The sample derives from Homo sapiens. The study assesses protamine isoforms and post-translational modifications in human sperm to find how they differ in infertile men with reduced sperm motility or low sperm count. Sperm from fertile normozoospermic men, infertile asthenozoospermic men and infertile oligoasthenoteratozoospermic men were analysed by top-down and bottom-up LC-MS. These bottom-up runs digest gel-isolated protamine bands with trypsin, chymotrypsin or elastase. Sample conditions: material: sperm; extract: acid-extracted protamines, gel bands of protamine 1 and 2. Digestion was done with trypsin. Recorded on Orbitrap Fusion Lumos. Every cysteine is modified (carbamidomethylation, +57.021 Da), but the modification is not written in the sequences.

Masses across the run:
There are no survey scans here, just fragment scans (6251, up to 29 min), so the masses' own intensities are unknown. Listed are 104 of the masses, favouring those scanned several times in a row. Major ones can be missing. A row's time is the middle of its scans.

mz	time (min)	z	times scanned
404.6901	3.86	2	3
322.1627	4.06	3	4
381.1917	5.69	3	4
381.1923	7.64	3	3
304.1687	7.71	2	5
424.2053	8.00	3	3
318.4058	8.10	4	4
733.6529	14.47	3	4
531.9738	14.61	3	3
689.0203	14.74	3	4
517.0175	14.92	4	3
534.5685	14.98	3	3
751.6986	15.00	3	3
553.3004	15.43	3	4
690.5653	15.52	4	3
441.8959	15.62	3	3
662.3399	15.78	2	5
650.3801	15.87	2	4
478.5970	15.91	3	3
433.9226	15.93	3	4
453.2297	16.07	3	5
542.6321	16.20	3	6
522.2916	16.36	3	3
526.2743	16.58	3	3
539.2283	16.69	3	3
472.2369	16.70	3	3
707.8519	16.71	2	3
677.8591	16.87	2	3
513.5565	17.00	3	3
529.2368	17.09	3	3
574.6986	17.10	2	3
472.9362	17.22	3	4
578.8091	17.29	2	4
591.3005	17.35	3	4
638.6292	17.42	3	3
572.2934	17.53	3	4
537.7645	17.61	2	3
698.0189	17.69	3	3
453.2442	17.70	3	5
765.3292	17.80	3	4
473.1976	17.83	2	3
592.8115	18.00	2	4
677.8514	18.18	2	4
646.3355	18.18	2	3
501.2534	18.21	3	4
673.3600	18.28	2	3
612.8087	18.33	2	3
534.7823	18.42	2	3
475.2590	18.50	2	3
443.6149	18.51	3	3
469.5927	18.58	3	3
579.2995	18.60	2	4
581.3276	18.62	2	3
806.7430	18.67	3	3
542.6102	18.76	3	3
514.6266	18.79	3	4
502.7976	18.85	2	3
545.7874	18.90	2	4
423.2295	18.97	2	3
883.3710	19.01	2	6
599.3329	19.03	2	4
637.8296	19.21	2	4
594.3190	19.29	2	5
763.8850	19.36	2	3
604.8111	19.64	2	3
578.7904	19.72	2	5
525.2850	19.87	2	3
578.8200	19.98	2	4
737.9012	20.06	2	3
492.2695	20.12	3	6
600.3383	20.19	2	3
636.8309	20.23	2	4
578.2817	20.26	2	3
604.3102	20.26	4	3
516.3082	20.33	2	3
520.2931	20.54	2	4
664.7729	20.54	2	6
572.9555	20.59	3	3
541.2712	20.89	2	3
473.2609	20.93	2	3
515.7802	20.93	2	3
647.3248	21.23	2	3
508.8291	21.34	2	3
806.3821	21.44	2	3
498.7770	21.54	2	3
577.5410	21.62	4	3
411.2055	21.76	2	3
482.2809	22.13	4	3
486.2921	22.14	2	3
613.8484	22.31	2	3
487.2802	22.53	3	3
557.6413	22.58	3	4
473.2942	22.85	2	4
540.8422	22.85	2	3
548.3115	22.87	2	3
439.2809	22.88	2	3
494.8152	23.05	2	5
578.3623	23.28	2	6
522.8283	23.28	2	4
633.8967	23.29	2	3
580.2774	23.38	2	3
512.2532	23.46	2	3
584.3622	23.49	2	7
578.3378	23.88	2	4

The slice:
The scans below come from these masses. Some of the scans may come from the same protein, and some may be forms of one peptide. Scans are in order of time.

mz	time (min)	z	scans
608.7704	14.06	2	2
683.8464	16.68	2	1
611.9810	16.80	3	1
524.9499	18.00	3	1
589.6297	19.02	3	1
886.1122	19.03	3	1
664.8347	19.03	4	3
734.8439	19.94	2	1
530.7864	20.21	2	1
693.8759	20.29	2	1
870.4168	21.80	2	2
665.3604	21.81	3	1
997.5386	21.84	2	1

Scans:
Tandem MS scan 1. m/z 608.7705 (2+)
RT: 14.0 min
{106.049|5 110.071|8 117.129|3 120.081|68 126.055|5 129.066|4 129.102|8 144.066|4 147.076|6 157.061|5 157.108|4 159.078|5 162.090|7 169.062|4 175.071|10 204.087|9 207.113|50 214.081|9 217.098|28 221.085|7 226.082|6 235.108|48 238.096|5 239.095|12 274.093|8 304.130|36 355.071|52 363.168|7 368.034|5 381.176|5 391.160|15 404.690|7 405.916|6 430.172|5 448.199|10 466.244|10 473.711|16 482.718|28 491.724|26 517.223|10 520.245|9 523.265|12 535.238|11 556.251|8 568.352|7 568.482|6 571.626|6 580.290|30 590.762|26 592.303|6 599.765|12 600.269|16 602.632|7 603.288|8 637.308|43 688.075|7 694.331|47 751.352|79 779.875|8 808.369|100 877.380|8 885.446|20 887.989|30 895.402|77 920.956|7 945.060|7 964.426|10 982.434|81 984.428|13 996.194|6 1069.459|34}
Matched peaks:
106.049 y1+ +S
466.244 y4+ +GRF
523.265 y5+ +G
580.290 y6+ +G
637.308 y7+ +G
694.331 y8+ +G
751.352 y9+ +G
808.369 y10+ +G
404.690 y10++
895.402 y11+ +S
448.199 y11++
982.434 y12+ +S
491.724 y12++
1069.459 y13+ +S
535.238 y13++
235.108 b2+ +FS
964.426 b12+
482.718 b12++
556.251 b13++ +F
877.380 y11-H2O+
217.098 b2-H2O+
304.130 b3-H2O+
391.160 b4-H2O+
473.711 b12-H2O++
207.113 a2+
599.765 p-H2O++
147.076 int(SS-CO)
157.061 int(SS-H2O)
175.071 int(SS)
120.081 imm F
600.269 p-H2O++ 13C
Best hit: FSSSGGGGGGGRFS (very high)

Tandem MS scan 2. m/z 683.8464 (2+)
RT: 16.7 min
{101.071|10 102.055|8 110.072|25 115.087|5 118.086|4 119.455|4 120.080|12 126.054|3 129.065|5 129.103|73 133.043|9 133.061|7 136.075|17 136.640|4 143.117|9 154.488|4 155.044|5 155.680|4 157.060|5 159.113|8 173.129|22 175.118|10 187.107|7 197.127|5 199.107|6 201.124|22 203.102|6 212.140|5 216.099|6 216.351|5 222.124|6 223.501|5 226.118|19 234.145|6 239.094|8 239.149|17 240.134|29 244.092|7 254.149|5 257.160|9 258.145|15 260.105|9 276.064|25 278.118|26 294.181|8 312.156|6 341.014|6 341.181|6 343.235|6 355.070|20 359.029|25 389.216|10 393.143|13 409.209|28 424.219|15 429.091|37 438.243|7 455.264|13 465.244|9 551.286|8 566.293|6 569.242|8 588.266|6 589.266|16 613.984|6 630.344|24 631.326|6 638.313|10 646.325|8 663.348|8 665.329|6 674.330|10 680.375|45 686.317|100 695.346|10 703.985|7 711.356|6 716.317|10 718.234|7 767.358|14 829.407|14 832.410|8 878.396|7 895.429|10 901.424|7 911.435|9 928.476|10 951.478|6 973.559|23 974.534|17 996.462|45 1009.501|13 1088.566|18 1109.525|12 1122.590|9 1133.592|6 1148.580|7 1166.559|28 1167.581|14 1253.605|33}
Matched peaks:
234.145 y2+ +KS
551.286 y5+ +GPY
638.313 y6+ +S
767.358 y7+ +E
895.429 y8+ +Q
996.462 y9+ +T
1166.559 y11+ +GL
1253.605 y12+ +S
201.124 b2+ +IS
258.145 b3+ +G
631.326 b12++
878.396 y8-NH3+
240.134 b3-H2O+
173.129 a2+
389.216 int(PYK)
101.071 imm Q
102.055 imm E
136.075 imm Y
Best hit: ISGLTQESGPYKS (very high)

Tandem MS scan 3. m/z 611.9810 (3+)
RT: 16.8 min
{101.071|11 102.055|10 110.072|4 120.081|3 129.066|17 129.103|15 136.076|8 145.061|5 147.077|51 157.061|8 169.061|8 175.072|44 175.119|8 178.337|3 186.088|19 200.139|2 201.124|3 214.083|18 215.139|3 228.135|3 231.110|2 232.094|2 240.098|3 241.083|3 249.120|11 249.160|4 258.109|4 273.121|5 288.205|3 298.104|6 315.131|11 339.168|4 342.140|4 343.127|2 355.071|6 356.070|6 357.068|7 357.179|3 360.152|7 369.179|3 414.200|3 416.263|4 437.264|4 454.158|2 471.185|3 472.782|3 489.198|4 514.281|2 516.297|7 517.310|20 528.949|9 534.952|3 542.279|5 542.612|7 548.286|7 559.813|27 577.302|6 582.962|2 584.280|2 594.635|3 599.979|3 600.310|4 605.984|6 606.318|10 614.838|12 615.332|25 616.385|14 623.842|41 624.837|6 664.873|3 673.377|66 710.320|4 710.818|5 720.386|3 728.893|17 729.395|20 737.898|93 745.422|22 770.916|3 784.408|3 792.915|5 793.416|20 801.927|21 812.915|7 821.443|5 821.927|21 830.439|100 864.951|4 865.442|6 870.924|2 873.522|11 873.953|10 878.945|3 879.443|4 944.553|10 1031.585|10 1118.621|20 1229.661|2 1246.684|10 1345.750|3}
Matched peaks:
175.119 y1+ +R
288.205 y2+ +L
416.263 y3+ +Q
517.310 y4+ +T
616.385 y5+ +V
745.422 y6+ +E
873.522 y7+ +K
437.264 y7++
944.553 y8+ +A
472.782 y8++
1031.585 y9+ +S
516.297 y9++
1118.621 y10+ +S
559.813 y10++
1246.684 y11+ +Q
623.842 y11++
1345.750 y12+ +V
673.377 y12++
737.898 y13++ +E
801.927 y14++ +Q
534.952 y14+++
830.439 y15++ +G
873.953 y16++ +S
175.072 b2+ +SS
232.094 b3+ +G
360.152 b4+ +Q
489.198 b5+ +E
1229.661 y11-NH3+
614.838 y11-H2O++
615.332 y11-NH3++
664.873 y12-NH3++
728.893 y13-H2O++
729.395 y13-NH3++
792.915 y14-H2O++
793.416 y14-NH3++
821.443 y15-H2O++
821.927 y15-NH3++
864.951 y16-H2O++
865.442 y16-NH3++
157.061 b2-H2O+
214.083 b3-H2O+
342.140 b4-H2O+
343.127 b4-NH3+
471.185 b5-H2O+
147.077 a2+
605.984 p-H2O+++
145.061 int(SG)
186.088 int(GQ)
200.139 int(AK)
201.124 int(VT)
228.135 int(VQ)
240.098 int(QE-H2O)
258.109 int(QE)
273.121 int(SGQ)
315.131 int(GQE)
339.168 int(QEV-H2O)
357.179 int(QEV)
414.200 int(GQEV)
101.071 imm Q
102.055 imm E
606.318 p-H2O+++ 13C
Best hit: SSGQEVQSSAKEVTQLR (very high)

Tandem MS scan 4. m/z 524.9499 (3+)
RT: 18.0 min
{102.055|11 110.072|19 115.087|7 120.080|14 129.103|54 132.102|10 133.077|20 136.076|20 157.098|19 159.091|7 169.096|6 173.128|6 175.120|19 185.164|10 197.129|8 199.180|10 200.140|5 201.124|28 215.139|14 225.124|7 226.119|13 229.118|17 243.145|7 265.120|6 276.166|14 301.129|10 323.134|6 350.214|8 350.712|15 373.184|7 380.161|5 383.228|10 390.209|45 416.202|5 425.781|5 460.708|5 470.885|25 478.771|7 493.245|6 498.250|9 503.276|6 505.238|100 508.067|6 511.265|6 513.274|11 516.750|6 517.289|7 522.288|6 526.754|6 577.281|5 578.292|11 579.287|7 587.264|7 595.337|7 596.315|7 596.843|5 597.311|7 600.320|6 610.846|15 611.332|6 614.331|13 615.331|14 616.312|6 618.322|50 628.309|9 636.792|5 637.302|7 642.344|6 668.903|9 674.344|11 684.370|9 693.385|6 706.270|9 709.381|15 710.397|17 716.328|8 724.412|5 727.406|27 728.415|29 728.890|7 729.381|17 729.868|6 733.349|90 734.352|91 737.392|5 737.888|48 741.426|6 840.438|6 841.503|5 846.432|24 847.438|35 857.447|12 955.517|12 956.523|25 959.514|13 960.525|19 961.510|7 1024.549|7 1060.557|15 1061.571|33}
Matched peaks:
175.120 y1+ +R
276.166 y2+ +T
390.209 y3+ +N
505.238 y4+ +D
618.322 y5+ +I
733.349 y6+ +D
846.432 y7+ +L
959.514 y8+ +L
1060.557 y9+ +T
737.392 y13++
157.098 b2+ +VG
513.274 b5+ +NNK
614.331 b6+ +T
727.406 b7+ +L
955.517 b9+ +LD
373.184 y3-NH3+
600.320 y5-H2O+
716.328 y6-NH3+
596.315 b6-H2O+
597.311 b6-NH3+
710.397 b7-NH3+
129.103 a2+
243.145 a3+
Best hit: VGNNKTLLDIDNTR (very high)

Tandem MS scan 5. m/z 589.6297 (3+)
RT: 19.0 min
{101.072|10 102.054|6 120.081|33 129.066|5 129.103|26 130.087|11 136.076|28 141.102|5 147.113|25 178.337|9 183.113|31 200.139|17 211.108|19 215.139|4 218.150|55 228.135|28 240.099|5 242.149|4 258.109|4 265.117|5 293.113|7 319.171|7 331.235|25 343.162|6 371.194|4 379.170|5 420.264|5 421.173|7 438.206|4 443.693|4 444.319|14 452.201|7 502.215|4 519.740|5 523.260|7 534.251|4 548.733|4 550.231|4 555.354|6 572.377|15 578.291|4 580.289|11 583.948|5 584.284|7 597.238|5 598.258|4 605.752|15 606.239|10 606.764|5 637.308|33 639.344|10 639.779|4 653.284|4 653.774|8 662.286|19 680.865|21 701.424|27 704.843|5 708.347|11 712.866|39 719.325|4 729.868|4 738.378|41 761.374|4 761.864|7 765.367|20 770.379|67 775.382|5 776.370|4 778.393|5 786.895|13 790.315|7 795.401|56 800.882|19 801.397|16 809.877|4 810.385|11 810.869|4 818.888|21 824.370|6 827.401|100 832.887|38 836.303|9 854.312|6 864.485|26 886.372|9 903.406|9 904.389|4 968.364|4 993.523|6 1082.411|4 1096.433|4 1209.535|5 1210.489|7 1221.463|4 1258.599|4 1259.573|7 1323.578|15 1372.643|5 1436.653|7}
Matched peaks:
147.113 y1+ +K
218.150 y2+ +A
331.235 y3+ +I
444.319 y4+ +L
572.377 y5+ +Q
701.424 y6+ +E
864.485 y7+ +Y
993.523 y8+ +E
639.344 y10++ +RQ
712.866 y11++ +M[Oxidation]
770.379 y12++ +D
827.401 y13++ +N
228.135 b2+ +LN
343.162 b3+ +D
903.406 b7+
452.201 b7++
598.258 b9++ +YE
1323.578 b10+ +Q
662.286 b10++
1436.653 b11+ +L
129.103 y1-H2O+
130.087 y1-NH3+
555.354 y5-NH3+
680.865 y11-CH4SO++
738.378 y12-CH4SO++
761.374 y12-H2O++
761.864 y12-NH3++
795.401 y13-CH4SO++
818.888 y13-NH3++
211.108 b2-NH3+
379.170 b6-NH3++
886.372 b7-NH3+
443.693 b7-NH3++
1259.573 b10-CH4SO+
653.284 b10-H2O++
653.774 b10-NH3++
200.139 a2+
240.099 int(QE-H2O)
242.149 int(QL)
258.109 int(QE)
265.117 int(EY-CO)
293.113 int(EY)
371.194 int(EQL)
421.173 int(QEY)
101.072 imm Q
102.054 imm E
136.076 imm Y
Best hit: LNDM[Oxidation]RQEYEQLIAK (very high)

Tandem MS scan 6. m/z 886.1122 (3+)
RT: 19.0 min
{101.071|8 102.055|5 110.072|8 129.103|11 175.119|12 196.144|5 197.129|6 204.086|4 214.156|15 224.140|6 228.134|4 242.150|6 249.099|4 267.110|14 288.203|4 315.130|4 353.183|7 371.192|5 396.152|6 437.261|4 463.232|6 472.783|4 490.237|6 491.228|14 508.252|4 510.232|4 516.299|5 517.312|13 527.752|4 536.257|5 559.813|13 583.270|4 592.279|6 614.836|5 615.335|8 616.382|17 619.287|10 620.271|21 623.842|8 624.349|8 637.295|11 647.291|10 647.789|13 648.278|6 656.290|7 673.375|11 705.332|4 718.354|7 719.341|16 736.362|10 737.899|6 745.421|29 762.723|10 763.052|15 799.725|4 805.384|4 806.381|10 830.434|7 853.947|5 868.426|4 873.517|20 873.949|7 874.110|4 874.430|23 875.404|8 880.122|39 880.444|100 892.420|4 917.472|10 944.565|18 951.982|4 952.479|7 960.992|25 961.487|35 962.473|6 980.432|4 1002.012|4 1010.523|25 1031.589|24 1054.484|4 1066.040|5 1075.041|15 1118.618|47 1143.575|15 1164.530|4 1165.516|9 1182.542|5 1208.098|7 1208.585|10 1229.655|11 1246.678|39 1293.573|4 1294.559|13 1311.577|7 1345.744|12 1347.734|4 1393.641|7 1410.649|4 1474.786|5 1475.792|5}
Against scan 3, this peptide measures about 822.39 Da heavier. Shared peaks include scan 3's y10++, y11+, y11++, y12+, y12++, y13++, y15++ and y16++. Shifted by that mass: scan 3's b3+ to 1054.484 (b10+ here), b4+ to 1182.542 (b11+ here), b5+ to 1311.577 (b12+ here).
Matched peaks:
175.119 y1+ +R
288.203 y2+ +L
517.312 y4+ +TQ
616.382 y5+ +V
745.421 y6+ +E
873.517 y7+ +K
437.261 y7++
944.565 y8+ +A
472.783 y8++
1031.589 y9+ +S
516.299 y9++
1118.618 y10+ +S
559.813 y10++
1246.678 y11+ +Q
623.842 y11++
1345.744 y12+ +V
673.375 y12++
1474.786 y13+ +E
737.899 y13++
830.434 y15++ +GQ
873.949 y16++ +S
917.472 y17++ +S
960.992 y18++ +S
1010.523 y19++ +V
1075.041 y20++ +E
1143.575 y21++ +H
762.723 y21+++
1208.098 y22++ +E
242.150 b2+ +QI
371.192 b3+ +E
508.252 b4+ +H
637.295 b5+ +E
736.362 b6+ +V
1054.484 b10+
527.752 b10++
1182.542 b11+ +Q
1311.577 b12+ +E
656.290 b12++
1410.649 b13+ +V
892.420 b17++
1229.655 y11-NH3+
614.836 y11-H2O++
615.335 y11-NH3++
951.982 y18-H2O++
952.479 y18-NH3++
1002.012 y19-NH3++
1066.040 y20-H2O++
224.140 b2-H2O+
353.183 b3-H2O+
490.237 b4-H2O+
491.228 b4-NH3+
619.287 b5-H2O+
620.271 b5-NH3+
718.354 b6-H2O+
719.341 b6-NH3+
805.384 b7-H2O+
806.381 b7-NH3+
980.432 b9-NH3+
1164.530 b11-H2O+
1165.516 b11-NH3+
1293.573 b12-H2O+
1294.559 b12-NH3+
647.291 b12-H2O++
647.789 b12-NH3++
1393.641 b13-NH3+
101.071 a1+
214.156 a2+
880.122 p-H2O+++
880.444 p-NH3+++
228.134 int(VQ)
249.099 int(EH-H2O)
267.110 int(EH)
315.130 int(GQE)
396.152 int(EHE)
102.055 imm E
110.072 imm H
624.349 y11++ 13C
763.052 y21+++ 13C
961.487 y18++ 13C
1475.792 y13+ 13C
Best hit: QIEHEVSSSGQEVQSSAKEVTQLR (very high)

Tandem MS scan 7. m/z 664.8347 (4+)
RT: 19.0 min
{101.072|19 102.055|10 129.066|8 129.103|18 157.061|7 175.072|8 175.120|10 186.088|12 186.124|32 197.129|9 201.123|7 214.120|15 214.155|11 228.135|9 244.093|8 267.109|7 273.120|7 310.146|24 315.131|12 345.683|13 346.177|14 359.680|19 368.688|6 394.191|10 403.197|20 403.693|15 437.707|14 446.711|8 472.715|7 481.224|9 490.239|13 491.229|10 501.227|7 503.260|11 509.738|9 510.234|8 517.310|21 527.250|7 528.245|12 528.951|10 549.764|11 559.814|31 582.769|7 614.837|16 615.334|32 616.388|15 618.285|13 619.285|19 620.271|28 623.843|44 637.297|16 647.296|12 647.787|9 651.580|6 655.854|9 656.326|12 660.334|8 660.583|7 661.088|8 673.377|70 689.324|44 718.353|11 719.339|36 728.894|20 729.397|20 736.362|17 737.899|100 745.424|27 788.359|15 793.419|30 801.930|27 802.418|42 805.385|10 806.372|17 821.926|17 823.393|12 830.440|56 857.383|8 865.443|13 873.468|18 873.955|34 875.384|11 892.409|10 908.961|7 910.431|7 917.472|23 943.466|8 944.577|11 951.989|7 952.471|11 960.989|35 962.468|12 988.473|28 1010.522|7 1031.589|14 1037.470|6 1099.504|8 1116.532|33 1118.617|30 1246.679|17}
The same neutral mass as scan 6, at another charge and at about the same time. Recurring here: that scan's y11++, y12++, y13++, y15++, y16++, y17++, y18++ and y19++.
Matched peaks:
175.120 y1+ +R
517.310 y4+ +TQL
745.424 y6+ +EV
1031.589 y9+ +SAK
1118.617 y10+ +S
559.814 y10++
1246.679 y11+ +Q
623.843 y11++
673.377 y12++ +V
737.899 y13++ +E
801.930 y14++ +Q
830.440 y15++ +G
873.955 y16++ +S
917.472 y17++ +S
960.989 y18++ +S
1010.522 y19++ +V
637.297 b5+
736.362 b6+ +V
368.688 b6++
823.393 b7+ +S
910.431 b8+ +S
892.409 b17++
614.837 y11-H2O++
615.334 y11-NH3++
728.894 y13-H2O++
793.419 y14-NH3++
821.926 y15-NH3++
865.443 y16-NH3++
908.961 y17-NH3++
951.989 y18-H2O++
952.471 y18-NH3++
490.239 b4-H2O+
491.229 b4-NH3+
619.285 b5-H2O+
620.271 b5-NH3+
310.146 b5-H2O++
718.353 b6-H2O+
719.339 b6-NH3+
359.680 b6-H2O++
805.385 b7-H2O+
806.372 b7-NH3+
403.197 b7-H2O++
403.693 b7-NH3++
446.711 b8-H2O++
582.769 b11-H2O++
647.296 b12-H2O++
647.787 b12-NH3++
101.072 a1+
214.155 a2+
660.334 p-H2O++++
660.583 p-NH3++++
157.061 int(SS-H2O)
175.072 int(SS)
186.088 int(GQ)
201.123 int(VT)
228.135 int(VQ)
267.109 int(EH)
273.120 int(SGQ)
315.131 int(GQE)
102.055 imm E
729.397 y13-H2O++ 13C
Best hit: QIEHEVSSSGQEVQSSAKEVTQLR (very high)

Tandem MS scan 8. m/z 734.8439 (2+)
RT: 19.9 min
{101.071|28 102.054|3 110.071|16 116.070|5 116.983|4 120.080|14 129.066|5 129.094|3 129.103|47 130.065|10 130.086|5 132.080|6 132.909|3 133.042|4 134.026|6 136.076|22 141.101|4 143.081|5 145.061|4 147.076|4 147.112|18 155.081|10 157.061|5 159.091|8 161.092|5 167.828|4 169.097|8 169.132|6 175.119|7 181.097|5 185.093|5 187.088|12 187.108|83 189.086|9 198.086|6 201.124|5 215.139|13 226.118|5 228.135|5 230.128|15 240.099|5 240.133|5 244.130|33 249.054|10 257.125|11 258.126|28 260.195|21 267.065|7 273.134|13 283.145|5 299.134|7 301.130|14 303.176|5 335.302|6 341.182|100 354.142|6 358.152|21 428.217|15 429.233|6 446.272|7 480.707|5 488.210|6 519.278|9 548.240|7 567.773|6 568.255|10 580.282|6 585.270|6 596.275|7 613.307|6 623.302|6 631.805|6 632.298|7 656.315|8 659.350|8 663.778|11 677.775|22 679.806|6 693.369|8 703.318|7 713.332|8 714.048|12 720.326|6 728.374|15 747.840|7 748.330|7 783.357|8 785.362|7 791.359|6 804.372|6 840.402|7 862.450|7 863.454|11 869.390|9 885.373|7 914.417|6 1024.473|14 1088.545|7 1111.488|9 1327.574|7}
Matched peaks:
187.108 y2+ +PA
244.130 y3+ +G
341.182 y4+ +P
428.217 y5+ +S
301.130 b2+ +NW
358.152 b3+ +G
656.315 b6+ +VQA
785.362 b7+ +E
169.097 y2-H2O+
226.118 y3-H2O+
568.255 b5-NH3+
1111.488 b10-NH3+
273.134 a2+
101.071 imm Q
102.054 imm E
159.091 imm W
Best hit: NWGVQAEQQSPGPA (very high)

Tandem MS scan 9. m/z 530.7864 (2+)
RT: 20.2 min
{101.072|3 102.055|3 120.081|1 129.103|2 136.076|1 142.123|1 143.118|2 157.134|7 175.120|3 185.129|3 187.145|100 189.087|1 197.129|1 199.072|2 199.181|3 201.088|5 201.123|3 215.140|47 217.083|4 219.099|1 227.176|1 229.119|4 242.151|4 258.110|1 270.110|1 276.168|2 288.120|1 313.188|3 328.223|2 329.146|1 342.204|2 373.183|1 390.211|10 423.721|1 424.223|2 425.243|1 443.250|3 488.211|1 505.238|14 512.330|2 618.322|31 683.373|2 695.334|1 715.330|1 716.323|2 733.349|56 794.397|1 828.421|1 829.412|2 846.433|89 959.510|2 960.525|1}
Relative to scan 4, this peptide measures about 512.27 Da lighter. Recurring here: scan 4's y1+, y2+, y3+, y4+, y5+, y6+, y7+ and y8+. Shifted by that mass: that scan's b7+ to 215.140 (b2+ here), b9+ to 443.250 (b4+ here).
Matched peaks:
175.120 y1+ +R
276.168 y2+ +T
390.211 y3+ +N
505.238 y4+ +D
618.322 y5+ +I
733.349 y6+ +D
846.433 y7+ +L
423.721 y7++
959.510 y8+ +L
215.140 b2+ +TL
328.223 b3+ +L
443.250 b4+ +D
373.183 y3-NH3+
488.211 y4-NH3+
716.323 y6-NH3+
828.421 y7-H2O+
829.412 y7-NH3+
197.129 b2-H2O+
425.243 b4-H2O+
187.145 a2+
199.181 int(LL-CO)
201.123 int(LD-CO)
227.176 int(LL)
229.119 int(LD)
342.204 int(LLD)
Best hit: TLLDIDNTR (very high)

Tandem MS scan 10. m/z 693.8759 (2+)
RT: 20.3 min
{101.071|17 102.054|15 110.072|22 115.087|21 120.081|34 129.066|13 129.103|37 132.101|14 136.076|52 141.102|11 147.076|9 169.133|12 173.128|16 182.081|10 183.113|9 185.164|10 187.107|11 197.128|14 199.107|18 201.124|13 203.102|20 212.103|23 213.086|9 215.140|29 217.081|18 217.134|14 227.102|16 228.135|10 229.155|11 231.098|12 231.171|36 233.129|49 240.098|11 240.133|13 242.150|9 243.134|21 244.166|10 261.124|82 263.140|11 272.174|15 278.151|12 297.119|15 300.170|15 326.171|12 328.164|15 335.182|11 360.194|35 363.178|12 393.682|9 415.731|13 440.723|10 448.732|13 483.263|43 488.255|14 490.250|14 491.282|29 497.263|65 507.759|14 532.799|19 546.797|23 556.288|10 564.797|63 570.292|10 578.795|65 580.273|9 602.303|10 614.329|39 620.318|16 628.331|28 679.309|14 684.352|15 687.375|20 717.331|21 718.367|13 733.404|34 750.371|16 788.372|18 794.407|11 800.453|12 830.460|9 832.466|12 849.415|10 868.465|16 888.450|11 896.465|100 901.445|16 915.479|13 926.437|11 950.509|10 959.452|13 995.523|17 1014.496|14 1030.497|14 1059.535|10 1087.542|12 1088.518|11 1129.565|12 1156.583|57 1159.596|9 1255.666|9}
Matched peaks:
132.101 y1+ +I
231.171 y2+ +V
129.066 b2+ +AG
363.178 b4+ +PH
491.282 b5+ +K
620.318 b6+ +E
733.404 b7+ +I
896.465 b8+ +Y
448.732 b8++
497.263 b9++ +P
1156.583 b10+ +Y
578.795 b10++
1255.666 b11+ +V
628.331 b11++
602.303 b6-H2O+
488.255 b9-H2O++
101.071 a2+
335.182 a4+
868.465 a8+
360.194 int(PYV)
102.054 imm E
110.072 imm H
136.076 imm Y
Best hit: AGPHKEIYPYVI (very high)

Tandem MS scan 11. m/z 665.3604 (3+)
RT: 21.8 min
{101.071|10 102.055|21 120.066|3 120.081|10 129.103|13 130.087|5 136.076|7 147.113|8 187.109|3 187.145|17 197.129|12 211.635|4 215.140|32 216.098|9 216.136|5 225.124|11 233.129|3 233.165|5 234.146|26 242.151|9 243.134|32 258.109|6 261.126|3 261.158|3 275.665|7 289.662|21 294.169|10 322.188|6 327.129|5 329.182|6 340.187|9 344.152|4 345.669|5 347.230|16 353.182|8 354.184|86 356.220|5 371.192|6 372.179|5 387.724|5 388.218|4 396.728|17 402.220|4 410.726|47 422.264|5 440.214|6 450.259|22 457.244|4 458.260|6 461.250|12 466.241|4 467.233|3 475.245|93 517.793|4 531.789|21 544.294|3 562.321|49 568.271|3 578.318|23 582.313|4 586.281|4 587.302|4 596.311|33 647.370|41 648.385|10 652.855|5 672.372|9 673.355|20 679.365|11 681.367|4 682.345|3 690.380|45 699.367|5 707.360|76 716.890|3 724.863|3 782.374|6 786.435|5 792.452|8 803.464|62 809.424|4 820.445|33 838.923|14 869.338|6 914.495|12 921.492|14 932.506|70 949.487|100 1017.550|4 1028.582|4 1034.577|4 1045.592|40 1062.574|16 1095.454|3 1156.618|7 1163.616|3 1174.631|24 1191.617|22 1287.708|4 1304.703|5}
Matched peaks:
147.113 y1+ +K
234.146 y2+ +S
347.230 y3+ +L
562.321 y5+ +SQ
690.380 y6+ +Q
803.464 y7+ +L
932.506 y8+ +E
1045.592 y9+ +I
1174.631 y10+ +E
1287.708 y11+ +L
294.169 b2+ +RH
450.259 b4+ +GV
578.318 b5+ +Q
289.662 b5++
707.360 b6+ +E
354.184 b6++
820.445 b7+ +L
410.726 b7++
949.487 b8+ +E
475.245 b8++
1062.574 b9+ +I
531.789 b9++
1191.617 b10+ +E
596.311 b10++
1304.703 b11+ +L
652.855 b11++
716.890 b12++ +Q
129.103 y1-H2O+
130.087 y1-NH3+
216.136 y2-H2O+
458.260 y4-NH3+
672.372 y6-H2O+
673.355 y6-NH3+
786.435 y7-NH3+
914.495 y8-H2O+
1156.618 y10-H2O+
345.669 b6-NH3++
466.241 b8-H2O++
587.302 b10-H2O++
422.264 a4+
679.365 a6+
792.452 a7+
921.492 a8+
1034.577 a9+
1163.616 a10+
215.140 int(EL-CO)
216.098 int(QS)
225.124 int(EL-H2O)
242.151 int(LQ)
243.134 int(EL)
258.109 int(QE)
329.182 int(LQS)
353.182 int(QEL-H2O)
356.220 int(LEI)
371.192 int(QEL)
372.179 int(ELE)
457.244 int(LQSQ)
101.071 imm Q
102.055 imm E
Best hit: RHGVQELEIELQSQLSK (very high)

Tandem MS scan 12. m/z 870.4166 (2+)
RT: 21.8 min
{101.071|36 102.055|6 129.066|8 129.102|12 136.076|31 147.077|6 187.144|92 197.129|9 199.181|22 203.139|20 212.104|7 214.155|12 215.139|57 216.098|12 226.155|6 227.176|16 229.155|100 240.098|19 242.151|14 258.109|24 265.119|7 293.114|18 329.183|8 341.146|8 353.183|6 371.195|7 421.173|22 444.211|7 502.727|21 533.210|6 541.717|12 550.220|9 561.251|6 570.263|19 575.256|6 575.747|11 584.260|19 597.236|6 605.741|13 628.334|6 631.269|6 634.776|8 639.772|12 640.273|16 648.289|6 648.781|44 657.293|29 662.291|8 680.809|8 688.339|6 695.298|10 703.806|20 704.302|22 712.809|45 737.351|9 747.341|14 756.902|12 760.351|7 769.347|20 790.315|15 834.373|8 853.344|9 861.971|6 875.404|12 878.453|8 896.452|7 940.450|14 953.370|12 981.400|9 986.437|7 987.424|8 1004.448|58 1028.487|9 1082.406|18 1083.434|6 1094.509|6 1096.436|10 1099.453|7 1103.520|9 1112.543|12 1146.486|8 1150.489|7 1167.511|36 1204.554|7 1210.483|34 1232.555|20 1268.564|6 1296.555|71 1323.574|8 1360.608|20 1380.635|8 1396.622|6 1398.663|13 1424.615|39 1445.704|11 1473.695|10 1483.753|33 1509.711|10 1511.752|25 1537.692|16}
Matched peaks:
203.139 y2+ +IA
215.139 b2+ +TL
329.183 b3+ +N
444.211 b4+ +D
747.341 b6+ +M[Oxidation]R
875.404 b7+ +Q
1004.448 b8+ +E
502.727 b8++
1167.511 b9+ +Y
584.260 b9++
1296.555 b10+ +E
648.781 b10++
1424.615 b11+ +Q
712.809 b11++
1537.692 b12+ +L
769.347 b12++
197.129 b2-H2O+
940.450 b8-CH4SO+
986.437 b8-H2O+
987.424 b8-NH3+
1103.520 b9-CH4SO+
1150.489 b9-NH3+
575.256 b9-H2O++
575.747 b9-NH3++
1232.555 b10-CH4SO+
639.772 b10-H2O++
640.273 b10-NH3++
1360.608 b11-CH4SO+
703.806 b11-H2O++
704.302 b11-NH3++
1473.695 b12-CH4SO+
760.351 b12-H2O++
187.144 a2+
1268.564 a10+
1396.622 a11+
1509.711 a12+
199.181 int(LI-CO)
214.155 int(QL-CO)
227.176 int(LI)
240.098 int(QE-H2O)
242.151 int(QL)
258.109 int(QE)
265.119 int(EY-CO)
293.114 int(EY)
353.183 int(EQL-H2O)
371.195 int(EQL)
421.173 int(QEY)
533.210 int(NDM[Oxidation]R)
101.071 imm Q
102.055 imm E
136.076 imm Y
Best hit: TLNDM[Oxidation]RQEYEQLIA (very high)

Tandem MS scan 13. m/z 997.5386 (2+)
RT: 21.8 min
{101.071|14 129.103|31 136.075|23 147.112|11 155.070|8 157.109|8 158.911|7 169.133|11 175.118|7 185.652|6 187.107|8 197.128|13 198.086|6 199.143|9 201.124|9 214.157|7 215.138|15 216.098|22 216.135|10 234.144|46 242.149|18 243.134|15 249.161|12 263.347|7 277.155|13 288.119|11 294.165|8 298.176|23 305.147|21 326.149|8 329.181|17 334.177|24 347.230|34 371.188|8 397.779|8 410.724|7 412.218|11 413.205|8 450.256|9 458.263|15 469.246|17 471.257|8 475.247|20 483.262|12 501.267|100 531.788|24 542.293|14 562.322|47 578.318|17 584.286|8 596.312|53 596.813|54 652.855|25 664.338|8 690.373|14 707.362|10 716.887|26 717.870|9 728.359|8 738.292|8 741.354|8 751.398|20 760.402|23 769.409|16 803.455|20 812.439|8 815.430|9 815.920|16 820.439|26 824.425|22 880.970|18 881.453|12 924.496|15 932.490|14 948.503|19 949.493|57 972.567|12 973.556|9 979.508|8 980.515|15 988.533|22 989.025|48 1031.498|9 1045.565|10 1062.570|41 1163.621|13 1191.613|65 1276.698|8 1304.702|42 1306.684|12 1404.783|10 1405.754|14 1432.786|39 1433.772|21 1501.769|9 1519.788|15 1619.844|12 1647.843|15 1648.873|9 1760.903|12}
The same neutral mass as scan 11, in a different charge state and at about the same time. The peaks in common include scan 11's b12++, y1+, y2+, y3+, y5+, y6+, y7+ and y8+.
Matched peaks:
147.112 y1+ +K
234.144 y2+ +S
347.230 y3+ +L
562.322 y5+ +SQ
690.373 y6+ +Q
803.455 y7+ +L
932.490 y8+ +E
294.165 b2+ +RH
450.256 b4+ +GV
578.318 b5+ +Q
707.362 b6+ +E
820.439 b7+ +L
949.493 b8+ +E
475.247 b8++
1062.570 b9+ +I
531.788 b9++
1191.613 b10+ +E
596.312 b10++
1304.702 b11+ +L
652.855 b11++
716.887 b12++ +Q
1519.788 b13+ +S
760.402 b13++
1647.843 b14+ +Q
824.425 b14++
1760.903 b15+ +L
880.970 b15++
924.496 b16++ +S
129.103 y1-H2O+
216.135 y2-H2O+
458.263 y4-NH3+
1501.769 b13-H2O+
751.398 b13-H2O++
815.430 b14-H2O++
815.920 b14-NH3++
1163.621 a10+
1276.698 a11+
1619.844 a14+
988.533 p-H2O++
989.025 p-NH3++
198.086 int(QS-H2O)
201.124 int(LS)
214.157 int(LQ-CO)
215.138 int(EL-CO)
216.098 int(QS)
242.149 int(LQ)
243.134 int(EL)
329.181 int(LQS)
101.071 imm Q
596.813 b10++ 13C
Best hit: RHGVQELEIELQSQLSK (very high)

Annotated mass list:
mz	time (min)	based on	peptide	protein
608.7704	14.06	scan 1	FSSSGGGGGGGRFS	KRT9 (or a close relative), a contaminant
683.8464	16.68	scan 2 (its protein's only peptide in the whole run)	ISGLTQESGPYKS	SPEM3 (rests on one peptide)
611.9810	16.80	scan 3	SSGQEVQSSAKEVTQLR	KRT9 (or a close relative), a contaminant
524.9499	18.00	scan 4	VGNNKTLLDIDNTR	KRT9 (or a close relative), a contaminant
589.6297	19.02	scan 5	LNDM[Oxidation]RQEYEQLIAK	KRT9 (or a close relative), a contaminant
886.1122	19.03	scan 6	QIEHEVSSSGQEVQSSAKEVTQLR	KRT9 (or a close relative), a contaminant
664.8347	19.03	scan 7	QIEHEVSSSGQEVQSSAKEVTQLR	KRT9 (or a close relative), a contaminant
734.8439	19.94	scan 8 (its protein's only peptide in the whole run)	NWGVQAEQQSPGPA	CIMAP1B (rests on one peptide)
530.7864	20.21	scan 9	TLLDIDNTR	KRT9 (or a close relative), a contaminant
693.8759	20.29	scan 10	AGPHKEIYPYVI	COX5A
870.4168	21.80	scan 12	TLNDM[Oxidation]RQEYEQLIA	KRT9 (or a close relative), a contaminant
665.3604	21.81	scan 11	RHGVQELEIELQSQLSK	KRT9 (or a close relative), a contaminant
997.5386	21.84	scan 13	RHGVQELEIELQSQLSK	KRT9 (or a close relative), a contaminant

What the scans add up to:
- Scans 1, 3, 4, 5, 6, 7, 9, 11, 12 and 13: 8 peptides of Keratin, type I cytoskeletal 9 (KRT9, P35527), a common contaminant. These scans cover residues 35-48, 220-233, 322-336 and 351-390 of its 623 residues.